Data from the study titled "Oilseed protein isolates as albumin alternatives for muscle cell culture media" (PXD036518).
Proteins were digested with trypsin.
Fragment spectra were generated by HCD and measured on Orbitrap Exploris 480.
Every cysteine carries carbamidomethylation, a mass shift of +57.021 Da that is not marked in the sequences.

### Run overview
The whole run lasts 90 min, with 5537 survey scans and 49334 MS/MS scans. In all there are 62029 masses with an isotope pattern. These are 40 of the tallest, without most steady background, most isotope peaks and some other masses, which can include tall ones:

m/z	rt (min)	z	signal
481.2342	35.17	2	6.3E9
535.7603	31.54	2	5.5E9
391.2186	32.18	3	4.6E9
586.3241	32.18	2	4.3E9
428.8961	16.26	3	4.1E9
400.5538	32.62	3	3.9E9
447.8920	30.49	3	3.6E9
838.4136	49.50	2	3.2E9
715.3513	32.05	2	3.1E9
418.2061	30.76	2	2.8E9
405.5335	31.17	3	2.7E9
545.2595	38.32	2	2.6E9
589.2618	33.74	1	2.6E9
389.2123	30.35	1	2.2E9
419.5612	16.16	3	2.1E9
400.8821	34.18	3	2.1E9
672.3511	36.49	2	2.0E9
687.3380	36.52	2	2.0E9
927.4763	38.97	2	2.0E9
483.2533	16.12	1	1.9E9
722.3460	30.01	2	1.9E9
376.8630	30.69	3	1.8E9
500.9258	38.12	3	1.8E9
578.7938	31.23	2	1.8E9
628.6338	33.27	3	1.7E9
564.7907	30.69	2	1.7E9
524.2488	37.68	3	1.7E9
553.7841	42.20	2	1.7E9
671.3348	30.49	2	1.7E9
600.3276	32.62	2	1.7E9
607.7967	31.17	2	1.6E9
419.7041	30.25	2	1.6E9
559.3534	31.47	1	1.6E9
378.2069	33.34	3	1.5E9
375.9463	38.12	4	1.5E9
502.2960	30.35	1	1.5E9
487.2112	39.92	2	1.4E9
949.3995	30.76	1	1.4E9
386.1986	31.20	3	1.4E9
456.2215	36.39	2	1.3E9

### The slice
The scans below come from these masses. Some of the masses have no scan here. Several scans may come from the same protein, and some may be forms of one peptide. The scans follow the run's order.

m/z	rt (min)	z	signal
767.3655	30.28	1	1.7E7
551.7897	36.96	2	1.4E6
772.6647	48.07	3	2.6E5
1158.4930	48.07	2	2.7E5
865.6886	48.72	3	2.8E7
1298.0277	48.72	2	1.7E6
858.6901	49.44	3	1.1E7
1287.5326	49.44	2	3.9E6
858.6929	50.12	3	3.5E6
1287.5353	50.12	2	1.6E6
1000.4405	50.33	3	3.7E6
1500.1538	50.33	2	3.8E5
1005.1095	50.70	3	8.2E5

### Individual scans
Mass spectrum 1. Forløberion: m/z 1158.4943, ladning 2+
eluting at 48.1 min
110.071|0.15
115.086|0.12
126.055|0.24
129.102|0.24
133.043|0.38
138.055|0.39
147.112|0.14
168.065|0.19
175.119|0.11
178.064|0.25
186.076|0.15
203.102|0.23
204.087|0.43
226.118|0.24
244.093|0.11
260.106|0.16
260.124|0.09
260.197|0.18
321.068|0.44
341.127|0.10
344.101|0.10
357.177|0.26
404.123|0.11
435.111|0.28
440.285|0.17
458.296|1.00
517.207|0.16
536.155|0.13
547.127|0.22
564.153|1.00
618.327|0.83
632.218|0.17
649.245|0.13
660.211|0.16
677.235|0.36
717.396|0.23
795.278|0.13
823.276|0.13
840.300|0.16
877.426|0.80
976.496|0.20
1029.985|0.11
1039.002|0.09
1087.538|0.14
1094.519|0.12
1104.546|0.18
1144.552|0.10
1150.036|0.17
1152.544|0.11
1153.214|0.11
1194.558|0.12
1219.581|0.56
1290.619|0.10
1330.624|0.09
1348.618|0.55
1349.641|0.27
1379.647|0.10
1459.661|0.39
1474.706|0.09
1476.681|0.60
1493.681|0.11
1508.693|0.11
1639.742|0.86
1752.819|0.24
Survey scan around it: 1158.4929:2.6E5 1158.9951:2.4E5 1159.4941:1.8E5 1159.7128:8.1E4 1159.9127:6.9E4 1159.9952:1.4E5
Fragment matches: y1-H2O+ = 129.102, a1+ = 133.043, y1+ = 147.112, internal NE = 244.093, internal VC = 260.106, y2+ = 260.197, b2+ = 321.068, internal NEL = 357.177, internal CNE = 404.123, b3+ = 435.111, y4-H2O+ = 440.285, y4+ = 458.296, internal CNEL = 517.207, a4+ = 536.155, b4-NH3+ = 547.127, b4+ = 564.153, y5+ = 618.327, a5+ = 649.245, b5-NH3+ = 660.211, b5+ = 677.235, y6+ = 717.396, b6-NH3+ = 823.276, b6+ = 840.300, y7+ = 877.426, y8+ = 976.496, y9+ = 1104.546, y10+ = 1219.581, y11+ = 1348.618, y12-NH3+ = 1459.661, y12+ = 1476.681, y13+ = 1639.742, y14+ = 1752.819
Match: CCNELYQEDQVCVCPTLK, confident, 99%
Protein: Napin-1A (P24565)

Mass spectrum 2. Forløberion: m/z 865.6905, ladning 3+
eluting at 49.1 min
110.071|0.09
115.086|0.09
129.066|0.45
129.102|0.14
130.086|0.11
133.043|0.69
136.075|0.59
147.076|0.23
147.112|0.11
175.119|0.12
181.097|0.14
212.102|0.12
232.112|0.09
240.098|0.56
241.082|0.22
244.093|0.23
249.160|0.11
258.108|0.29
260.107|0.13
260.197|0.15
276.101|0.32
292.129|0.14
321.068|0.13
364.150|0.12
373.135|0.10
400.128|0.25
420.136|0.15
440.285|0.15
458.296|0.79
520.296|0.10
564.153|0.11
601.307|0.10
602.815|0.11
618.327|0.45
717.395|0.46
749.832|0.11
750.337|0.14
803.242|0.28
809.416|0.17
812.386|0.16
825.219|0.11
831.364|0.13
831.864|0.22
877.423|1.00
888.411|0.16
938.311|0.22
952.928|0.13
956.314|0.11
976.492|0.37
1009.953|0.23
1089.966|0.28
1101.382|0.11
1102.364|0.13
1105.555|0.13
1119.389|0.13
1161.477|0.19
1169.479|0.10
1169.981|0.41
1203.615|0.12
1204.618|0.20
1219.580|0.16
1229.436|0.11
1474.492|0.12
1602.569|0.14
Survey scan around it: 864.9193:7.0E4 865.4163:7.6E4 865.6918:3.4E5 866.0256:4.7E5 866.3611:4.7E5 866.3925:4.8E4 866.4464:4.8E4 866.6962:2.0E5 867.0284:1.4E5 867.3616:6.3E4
Compared with scan 1, the neutral mass is about 279.08 Da heavier. Recurring here: that scan's y1+, y2+, y4+, y5+, y6+, y7+, y8+ and y10+.
Fragment matches: y1-H2O+ = 129.102, y1-NH3+ = 130.086, imm C(cam) = 133.043, imm Y = 136.075, y1+ = 147.112, internal VC-CO = 232.112, b2-H2O+ = 240.098, b2-NH3+ = 241.082, internal NE = 244.093, b2+ = 258.108, internal VC = 260.107, y2+ = 260.197, internal YQ = 292.129, internal CC = 321.068, b3-H2O+ = 400.128, internal CVC = 420.136, y4-H2O+ = 440.285, y4+ = 458.296, internal CCNE = 564.153, y5-NH3+ = 601.307, y5+ = 618.327, y6+ = 717.395, y12++ = 749.832, y12++ isotope = 750.337, b6-H2O+ = 803.242, y13++ = 831.364, y13++ isotope = 831.864, y7+ = 877.423, y8+ = 976.492, y18++ = 1169.479, y10+ = 1219.580, b11-NH3+ = 1474.492
Match: EQCCNELYQEDQVCVCPTLK with a sodium ion in place of a proton (+21.982 Da); the site is not settled, fairly confident, 90%
Protein: Napin-1A (P24565)

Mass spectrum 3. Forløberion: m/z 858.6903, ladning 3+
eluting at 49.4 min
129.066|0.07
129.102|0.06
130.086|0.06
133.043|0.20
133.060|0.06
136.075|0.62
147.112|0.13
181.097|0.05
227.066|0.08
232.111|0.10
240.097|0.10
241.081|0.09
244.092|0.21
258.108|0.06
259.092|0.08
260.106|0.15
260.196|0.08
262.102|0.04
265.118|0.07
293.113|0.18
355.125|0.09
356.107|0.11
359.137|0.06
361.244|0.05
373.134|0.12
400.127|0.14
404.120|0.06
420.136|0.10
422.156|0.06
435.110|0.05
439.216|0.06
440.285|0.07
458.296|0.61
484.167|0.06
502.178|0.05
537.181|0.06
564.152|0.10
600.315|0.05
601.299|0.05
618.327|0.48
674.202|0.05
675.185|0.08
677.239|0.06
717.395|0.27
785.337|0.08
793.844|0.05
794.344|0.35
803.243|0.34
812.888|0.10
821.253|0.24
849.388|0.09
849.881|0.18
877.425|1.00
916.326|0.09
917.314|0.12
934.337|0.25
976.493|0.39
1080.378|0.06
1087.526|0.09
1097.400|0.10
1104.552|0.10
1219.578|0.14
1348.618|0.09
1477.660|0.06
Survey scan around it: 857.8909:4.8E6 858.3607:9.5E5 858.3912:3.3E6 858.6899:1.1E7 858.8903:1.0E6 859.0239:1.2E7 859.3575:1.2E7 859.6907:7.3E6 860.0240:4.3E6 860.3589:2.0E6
Relative to scan 2, this peptide measures about 21.00 Da lighter. The peaks in common include scan 2's y1+, y2+, y4+, y5+, y6+, y7+, y8+ and y10+.
Fragment matches: y1-H2O+ = 129.102, y1-NH3+ = 130.086, imm C(cam) = 133.043, imm Y = 136.075, y1+ = 147.112, internal VC-CO = 232.111, b2-H2O+ = 240.097, b2-NH3+ = 241.081, internal NE = 244.092, b2+ = 258.108, internal Q[Deamidated]E = 259.092, internal VC = 260.106, y2+ = 260.196, internal YQ[Deamidated]-CO = 265.118, internal YQ[Deamidated] = 293.113, internal EDQ-H2O = 355.125, internal CPT = 359.137, y3+ = 361.244, internal EDQ = 373.134, b3-H2O+ = 400.127, internal CNE = 404.120, internal CVC = 420.136, internal YQ[Deamidated]E = 422.156, internal CCN = 435.110, y7++ = 439.216, y4-H2O+ = 440.285, y4+ = 458.296, internal Q[Deamidated]EDQ = 502.178, internal YQ[Deamidated]ED = 537.181, internal CCNE = 564.152, y5-H2O+ = 600.315, y5-NH3+ = 601.299, y5+ = 618.327, b5-H2O+ = 674.202, b5-NH3+ = 675.185, y6+ = 717.395, b6-H2O+ = 803.243, b6+ = 821.253, y7+ = 877.425, b7-H2O+ = 916.326, b7-NH3+ = 917.314, b7+ = 934.337, y8+ = 976.493, b8-NH3+ = 1080.378, y9-NH3+ = 1087.526, b8+ = 1097.400, y9+ = 1104.552, y10+ = 1219.578, y11+ = 1348.618, y12+ = 1477.660
Match: EQCCNELYQ[Deamidated]EDQVCVCPTLK, fairly confident, 90% / EQCCNELYQEDQVCVCPTLK via the M+1 peak, doubtful, 5%
The extra dalton could be deamidation or an isotope peak.
Protein: Napin-1A (P24565)

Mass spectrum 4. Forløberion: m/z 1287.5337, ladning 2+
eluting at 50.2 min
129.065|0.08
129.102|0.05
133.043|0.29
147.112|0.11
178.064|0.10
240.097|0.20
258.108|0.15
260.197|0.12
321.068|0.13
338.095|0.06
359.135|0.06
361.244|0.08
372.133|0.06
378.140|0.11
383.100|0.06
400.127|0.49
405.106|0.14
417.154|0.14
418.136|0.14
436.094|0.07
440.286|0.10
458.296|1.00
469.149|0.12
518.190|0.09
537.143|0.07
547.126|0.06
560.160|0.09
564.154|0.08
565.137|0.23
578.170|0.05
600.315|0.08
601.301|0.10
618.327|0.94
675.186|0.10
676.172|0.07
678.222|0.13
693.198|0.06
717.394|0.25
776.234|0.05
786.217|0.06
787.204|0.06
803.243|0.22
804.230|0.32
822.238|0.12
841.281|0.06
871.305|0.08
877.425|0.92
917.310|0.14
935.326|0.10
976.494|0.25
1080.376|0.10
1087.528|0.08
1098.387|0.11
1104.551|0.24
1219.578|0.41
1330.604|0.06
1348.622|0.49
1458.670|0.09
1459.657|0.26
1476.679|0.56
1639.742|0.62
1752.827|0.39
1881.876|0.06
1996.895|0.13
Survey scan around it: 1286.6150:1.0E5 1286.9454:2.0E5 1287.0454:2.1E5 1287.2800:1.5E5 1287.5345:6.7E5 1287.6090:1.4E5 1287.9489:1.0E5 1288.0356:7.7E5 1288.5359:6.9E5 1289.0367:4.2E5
Same neutral mass as scan 3, in a different charge state. A modification may sit on another residue here, which would move the fragments between the two sites. The peaks in common include that scan's y4+, y5+, y6+, y7+, y8+, y9+, y10+ and y11+.
Fragment matches: y1-H2O+ = 129.102, imm C(cam) = 133.043, y1+ = 147.112, b2-H2O+ = 240.097, b2+ = 258.108, y2+ = 260.197, internal CC = 321.068, internal CPT = 359.135, y3+ = 361.244, b3-H2O+ = 400.127, internal CN[Deamidated]E = 405.106, b3+ = 418.136, internal CCN[Deamidated] = 436.094, y4-H2O+ = 440.286, y4+ = 458.296, internal CN[Deamidated]EL = 518.190, b4-H2O+ = 560.160, internal QCCN[Deamidated] = 564.154, internal CCN[Deamidated]E = 565.137, b4+ = 578.170, y5-H2O+ = 600.315, y5-NH3+ = 601.301, y5+ = 618.327, b5-H2O+ = 675.186, b5-NH3+ = 676.172, b5+ = 693.198, y6+ = 717.394, b6-H2O+ = 804.230, b6+ = 822.238, y7+ = 877.425, b7-H2O+ = 917.310, b7+ = 935.326, y8+ = 976.494, b8-H2O+ = 1080.376, y9-NH3+ = 1087.528, b8+ = 1098.387, y9+ = 1104.551, y10+ = 1219.578, y11-H2O+ = 1330.604, y11+ = 1348.622, y12-H2O+ = 1458.670, y12-NH3+ = 1459.657, y12+ = 1476.679, y13+ = 1639.742, y14+ = 1752.827, y15+ = 1881.876, y16+ = 1996.895
Match: EQCCN[Deamidated]ELYQEDQVCVCPTLK, confident, 99%
Protein: Napin-1A (P24565)

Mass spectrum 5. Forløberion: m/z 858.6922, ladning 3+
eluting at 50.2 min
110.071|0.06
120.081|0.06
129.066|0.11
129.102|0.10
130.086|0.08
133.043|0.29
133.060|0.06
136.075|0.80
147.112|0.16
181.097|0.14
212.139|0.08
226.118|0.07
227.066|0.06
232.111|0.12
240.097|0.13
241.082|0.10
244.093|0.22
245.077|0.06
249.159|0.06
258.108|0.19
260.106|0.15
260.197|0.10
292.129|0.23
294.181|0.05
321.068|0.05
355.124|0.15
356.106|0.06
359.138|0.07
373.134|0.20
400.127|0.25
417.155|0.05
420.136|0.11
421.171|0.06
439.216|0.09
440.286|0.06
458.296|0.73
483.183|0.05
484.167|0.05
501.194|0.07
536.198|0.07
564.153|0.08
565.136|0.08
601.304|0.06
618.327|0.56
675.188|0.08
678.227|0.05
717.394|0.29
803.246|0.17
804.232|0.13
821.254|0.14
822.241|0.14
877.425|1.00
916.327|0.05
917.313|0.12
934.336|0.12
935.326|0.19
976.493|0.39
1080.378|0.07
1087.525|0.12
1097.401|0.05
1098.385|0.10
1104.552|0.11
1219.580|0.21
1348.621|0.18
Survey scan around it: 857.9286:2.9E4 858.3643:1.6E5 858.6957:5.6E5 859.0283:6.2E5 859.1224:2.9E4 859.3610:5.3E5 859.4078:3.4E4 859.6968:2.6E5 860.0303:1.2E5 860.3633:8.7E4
Fragment matches: y1-H2O+ = 129.102, y1-NH3+ = 130.086, imm C(cam) = 133.043, imm Y = 136.075, y1+ = 147.112, internal ED-H2O = 227.066, internal VC-CO = 232.111, b2-H2O+ = 240.097, b2-NH3+ = 241.082, internal NE = 244.093, internal ED = 245.077, b2+ = 258.108, internal VC = 260.106, y2+ = 260.197, internal YQ = 292.129, internal CC = 321.068, internal QED-H2O = 355.124, internal CPT = 359.138, internal QED = 373.134, b3-H2O+ = 400.127, internal CVC = 420.136, internal YQE = 421.171, y7++ = 439.216, y4-H2O+ = 440.286, y4+ = 458.296, internal QEDQ = 501.194, internal YQED = 536.198, internal CCNE = 564.153, y5-NH3+ = 601.304, y5+ = 618.327, b5-NH3+ = 675.188, y6+ = 717.394, b6-H2O+ = 803.246, b6-NH3+ = 804.232, b6+ = 821.254, y7+ = 877.425, b7-H2O+ = 916.327, b7-NH3+ = 917.313, b7+ = 934.336, y8+ = 976.493, b8-NH3+ = 1080.378, y9-NH3+ = 1087.525, b8+ = 1097.401, y9+ = 1104.552, y10+ = 1219.580, y11+ = 1348.621
Match: EQCCNELYQEDQVCVCPTLK via the M+1 peak, tentative, 45% / EQCCN[Deamidated]ELYQEDQVCVCPTLK, doubtful, 20% / EQCCNELYQ[Deamidated]EDQVCVCPTLK, doubtful, 20%
Protein: Napin-1A (P24565)

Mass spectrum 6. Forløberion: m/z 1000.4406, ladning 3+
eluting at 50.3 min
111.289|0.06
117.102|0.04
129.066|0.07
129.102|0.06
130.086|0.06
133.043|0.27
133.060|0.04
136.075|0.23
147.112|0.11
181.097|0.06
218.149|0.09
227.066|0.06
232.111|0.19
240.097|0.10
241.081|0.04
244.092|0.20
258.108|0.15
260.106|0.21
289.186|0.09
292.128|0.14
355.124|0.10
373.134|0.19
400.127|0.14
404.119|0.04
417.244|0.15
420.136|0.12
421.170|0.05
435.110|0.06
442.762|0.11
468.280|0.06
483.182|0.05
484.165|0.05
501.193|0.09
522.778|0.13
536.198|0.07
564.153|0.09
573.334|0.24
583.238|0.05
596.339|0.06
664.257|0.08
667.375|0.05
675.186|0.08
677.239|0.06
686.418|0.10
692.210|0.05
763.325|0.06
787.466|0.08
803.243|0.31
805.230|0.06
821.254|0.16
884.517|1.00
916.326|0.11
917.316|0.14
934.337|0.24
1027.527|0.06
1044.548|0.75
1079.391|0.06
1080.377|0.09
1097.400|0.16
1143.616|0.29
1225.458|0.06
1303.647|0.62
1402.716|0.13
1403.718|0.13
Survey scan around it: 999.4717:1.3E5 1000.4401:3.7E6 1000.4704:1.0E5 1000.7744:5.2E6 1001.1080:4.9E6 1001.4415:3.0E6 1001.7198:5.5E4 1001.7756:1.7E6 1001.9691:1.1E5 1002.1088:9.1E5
Against scan 3, the neutral mass is about 425.25 Da heavier. Shared peaks include scan 3's b2+, b6+, b7+, b8+ and y1+.
Fragment matches: y1-H2O+ = 129.102, y1-NH3+ = 130.086, imm C(cam) = 133.043, imm Y = 136.075, y1+ = 147.112, y2+ = 218.149, internal VC-CO = 232.111, b2-H2O+ = 240.097, b2-NH3+ = 241.081, internal NE = 244.092, b2+ = 258.108, internal VC = 260.106, y3+ = 289.186, internal YQ = 292.128, internal QED-H2O = 355.124, internal QED = 373.134, b3-H2O+ = 400.127, internal CNE = 404.119, y4+ = 417.244, internal CVC = 420.136, internal YQE = 421.170, internal CCN = 435.110, y8++ = 442.762, internal PTLK[Formyl] = 468.280, internal QEDQ = 501.193, y9++ = 522.778, internal YQED = 536.198, internal CCNE = 564.153, y5+ = 573.334, internal PTLK[Formyl]Q = 596.339, internal PTLK[Formyl]QA = 667.375, b5-NH3+ = 675.186, y6+ = 686.418, b5+ = 692.210, y7+ = 787.466, b6-H2O+ = 803.243, b6+ = 821.254, y8+ = 884.517, b7-H2O+ = 916.326, b7-NH3+ = 917.316, b7+ = 934.337, y9-NH3+ = 1027.527, y9+ = 1044.548, b8-H2O+ = 1079.391, b8-NH3+ = 1080.377, b8+ = 1097.400, y10+ = 1143.616, b9+ = 1225.458, y11+ = 1303.647, y12+ = 1402.716, y12+ isotope = 1403.718
Match: EQCCNELYQEDQVCVCPTLK[Formyl]QAAK, fairly confident, 90%
Protein: Napin-1A (P24565)

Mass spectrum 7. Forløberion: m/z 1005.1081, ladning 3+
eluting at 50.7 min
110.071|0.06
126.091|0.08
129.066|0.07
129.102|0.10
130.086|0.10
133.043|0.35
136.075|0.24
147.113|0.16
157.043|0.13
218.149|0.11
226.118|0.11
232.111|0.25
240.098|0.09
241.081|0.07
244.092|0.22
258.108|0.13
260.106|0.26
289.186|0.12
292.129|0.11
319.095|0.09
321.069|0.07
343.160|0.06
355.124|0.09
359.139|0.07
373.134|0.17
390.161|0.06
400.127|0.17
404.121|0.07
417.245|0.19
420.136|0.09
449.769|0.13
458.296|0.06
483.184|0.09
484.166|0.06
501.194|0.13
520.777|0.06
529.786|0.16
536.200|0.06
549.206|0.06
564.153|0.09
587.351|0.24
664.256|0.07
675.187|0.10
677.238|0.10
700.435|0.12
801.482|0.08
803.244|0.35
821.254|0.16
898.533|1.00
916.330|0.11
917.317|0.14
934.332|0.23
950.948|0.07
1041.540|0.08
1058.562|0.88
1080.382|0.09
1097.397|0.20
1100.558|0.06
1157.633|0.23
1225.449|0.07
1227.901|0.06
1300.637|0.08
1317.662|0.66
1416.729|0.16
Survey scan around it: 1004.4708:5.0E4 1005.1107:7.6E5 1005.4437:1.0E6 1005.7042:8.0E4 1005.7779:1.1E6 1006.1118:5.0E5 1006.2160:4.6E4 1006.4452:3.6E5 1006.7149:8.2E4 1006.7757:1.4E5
Against scan 6, the neutral mass is about 14.00 Da heavier. Shared peaks include scan 6's b6+, b7+, b8+, b9+, y1+, y2+, y3+ and y4+. Shifted by that mass, divided by the ion's charge: scan 6's y6+ to 700.435, y7+ to 801.482, y8+ to 898.533, y8++ to 449.769, y9+ to 1058.562.
Fragment matches: imm K(ac)-NH3 = 126.091, y1-H2O+ = 129.102, y1-NH3+ = 130.086, imm C(cam) = 133.043, imm Y = 136.075, y1+ = 147.113, y2+ = 218.149, internal VC-CO = 232.111, b2-H2O+ = 240.098, b2-NH3+ = 241.081, internal NE = 244.092, b2+ = 258.108, internal VC = 260.106, y3+ = 289.186, internal YQ = 292.129, internal CC = 321.069, internal DQV = 343.160, internal QED-H2O = 355.124, internal CPT = 359.139, internal QED = 373.134, b3-H2O+ = 400.127, internal CNE = 404.121, y4+ = 417.245, internal CVC = 420.136, y8++ = 449.769, internal QEDQ = 501.194, y9-H2O++ = 520.777, y9++ = 529.786, internal YQED = 536.200, internal CCNE = 564.153, y5+ = 587.351, b5-NH3+ = 675.187, y6+ = 700.435, y7+ = 801.482, b6-H2O+ = 803.244, b6+ = 821.254, y8+ = 898.533, b7-H2O+ = 916.330, b7-NH3+ = 917.317, b7+ = 934.332, y9-NH3+ = 1041.540, y9+ = 1058.562, b8-NH3+ = 1080.382, b8+ = 1097.397, y10+ = 1157.633, b9+ = 1225.449, y11-NH3+ = 1300.637, y11+ = 1317.662, y12+ = 1416.729
Match: EQCCNELYQEDQVCVCPTLK[Acetyl]QAAK, fairly confident, 90%
Protein: Napin-1A (P24565)

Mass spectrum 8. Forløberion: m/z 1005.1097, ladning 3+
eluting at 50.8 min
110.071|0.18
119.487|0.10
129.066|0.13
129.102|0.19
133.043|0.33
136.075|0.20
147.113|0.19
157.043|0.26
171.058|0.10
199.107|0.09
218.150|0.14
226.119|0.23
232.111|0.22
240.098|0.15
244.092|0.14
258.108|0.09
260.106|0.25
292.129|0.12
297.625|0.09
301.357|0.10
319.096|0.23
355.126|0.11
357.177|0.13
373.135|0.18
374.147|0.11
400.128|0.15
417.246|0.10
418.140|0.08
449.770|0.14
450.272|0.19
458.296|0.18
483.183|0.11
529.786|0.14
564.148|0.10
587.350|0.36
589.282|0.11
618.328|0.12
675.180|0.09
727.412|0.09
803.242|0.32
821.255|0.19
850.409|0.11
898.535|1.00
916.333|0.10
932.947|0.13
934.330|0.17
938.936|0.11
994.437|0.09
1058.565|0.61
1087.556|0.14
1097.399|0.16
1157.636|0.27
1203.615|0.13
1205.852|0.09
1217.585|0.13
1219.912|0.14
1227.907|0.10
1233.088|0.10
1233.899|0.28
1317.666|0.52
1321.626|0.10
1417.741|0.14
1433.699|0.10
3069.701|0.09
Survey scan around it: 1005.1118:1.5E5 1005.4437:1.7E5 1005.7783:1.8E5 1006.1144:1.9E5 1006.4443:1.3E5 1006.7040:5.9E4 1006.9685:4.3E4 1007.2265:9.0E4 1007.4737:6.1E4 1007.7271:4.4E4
Same precursor as scan 7 and at about the same time. The peaks in common include that scan's y4+, y5+, y8+, y8++, y9+, y9++, y10+ and y11+.
Fragment matches: y1-H2O+ = 129.102, imm C(cam) = 133.043, imm Y = 136.075, y1+ = 147.113, internal PT = 199.107, y2+ = 218.150, internal VC-CO = 232.111, b2-H2O+ = 240.098, internal NE = 244.092, b2+ = 258.108, internal VC = 260.106, internal YQ = 292.129, internal QED-H2O = 355.126, internal NEL = 357.177, internal QED = 373.135, b3-H2O+ = 400.128, y4+ = 417.246, b3+ = 418.140, y8++ = 449.770, y9++ = 529.786, y5+ = 587.350, b5-NH3+ = 675.180, b6-H2O+ = 803.242, b6+ = 821.255, y8+ = 898.535, b7-H2O+ = 916.333, b7+ = 934.330, y9+ = 1058.565, b8+ = 1097.399, y10+ = 1157.636, y11+ = 1317.666
Match: EQCCNELYQEDQVCVCPTLK[Acetyl]QAAK, fairly confident, 90%
Protein: Napin-1A (P24565)

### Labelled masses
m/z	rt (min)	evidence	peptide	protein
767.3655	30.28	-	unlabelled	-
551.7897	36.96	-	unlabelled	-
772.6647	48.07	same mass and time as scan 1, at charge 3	CCNELYQEDQVCVCPTLK	Napin-1A (P24565)
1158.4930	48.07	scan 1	CCNELYQEDQVCVCPTLK	Napin-1A (P24565)
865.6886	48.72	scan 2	EQCCNELYQEDQVCVCPTLK + a sodium ion in place of a proton (+21.982 Da) (site open)	Napin-1A (P24565)
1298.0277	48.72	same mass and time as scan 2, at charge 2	EQCCNELYQEDQVCVCPTLK with a sodium ion in place of a proton (+21.982 Da); the site is not settled	Napin-1A (P24565)
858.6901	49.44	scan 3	EQCCNELYQ[Deamidated]EDQVCVCPTLK	Napin-1A (P24565)
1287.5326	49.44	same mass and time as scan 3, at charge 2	EQCCNELYQ[Deamidated]EDQVCVCPTLK	Napin-1A (P24565)
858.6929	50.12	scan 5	EQCCNELYQEDQVCVCPTLK via the M+1 peak (modification uncertain)	Napin-1A (P24565)
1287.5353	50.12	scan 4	EQCCN[Deamidated]ELYQEDQVCVCPTLK	Napin-1A (P24565)
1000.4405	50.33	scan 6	EQCCNELYQEDQVCVCPTLK[Formyl]QAAK	Napin-1A (P24565)
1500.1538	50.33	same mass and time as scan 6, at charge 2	EQCCNELYQEDQVCVCPTLK[Formyl]QAAK	Napin-1A (P24565)
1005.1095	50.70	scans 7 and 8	EQCCNELYQEDQVCVCPTLK[Acetyl]QAAK	Napin-1A (P24565)

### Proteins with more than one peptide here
- Scans 1, 2, 3, 4, 5, 6, 7 and 8: 3 peptides of Napin-1A (P24565). These scans cover residues 43-66 of its 110 residues.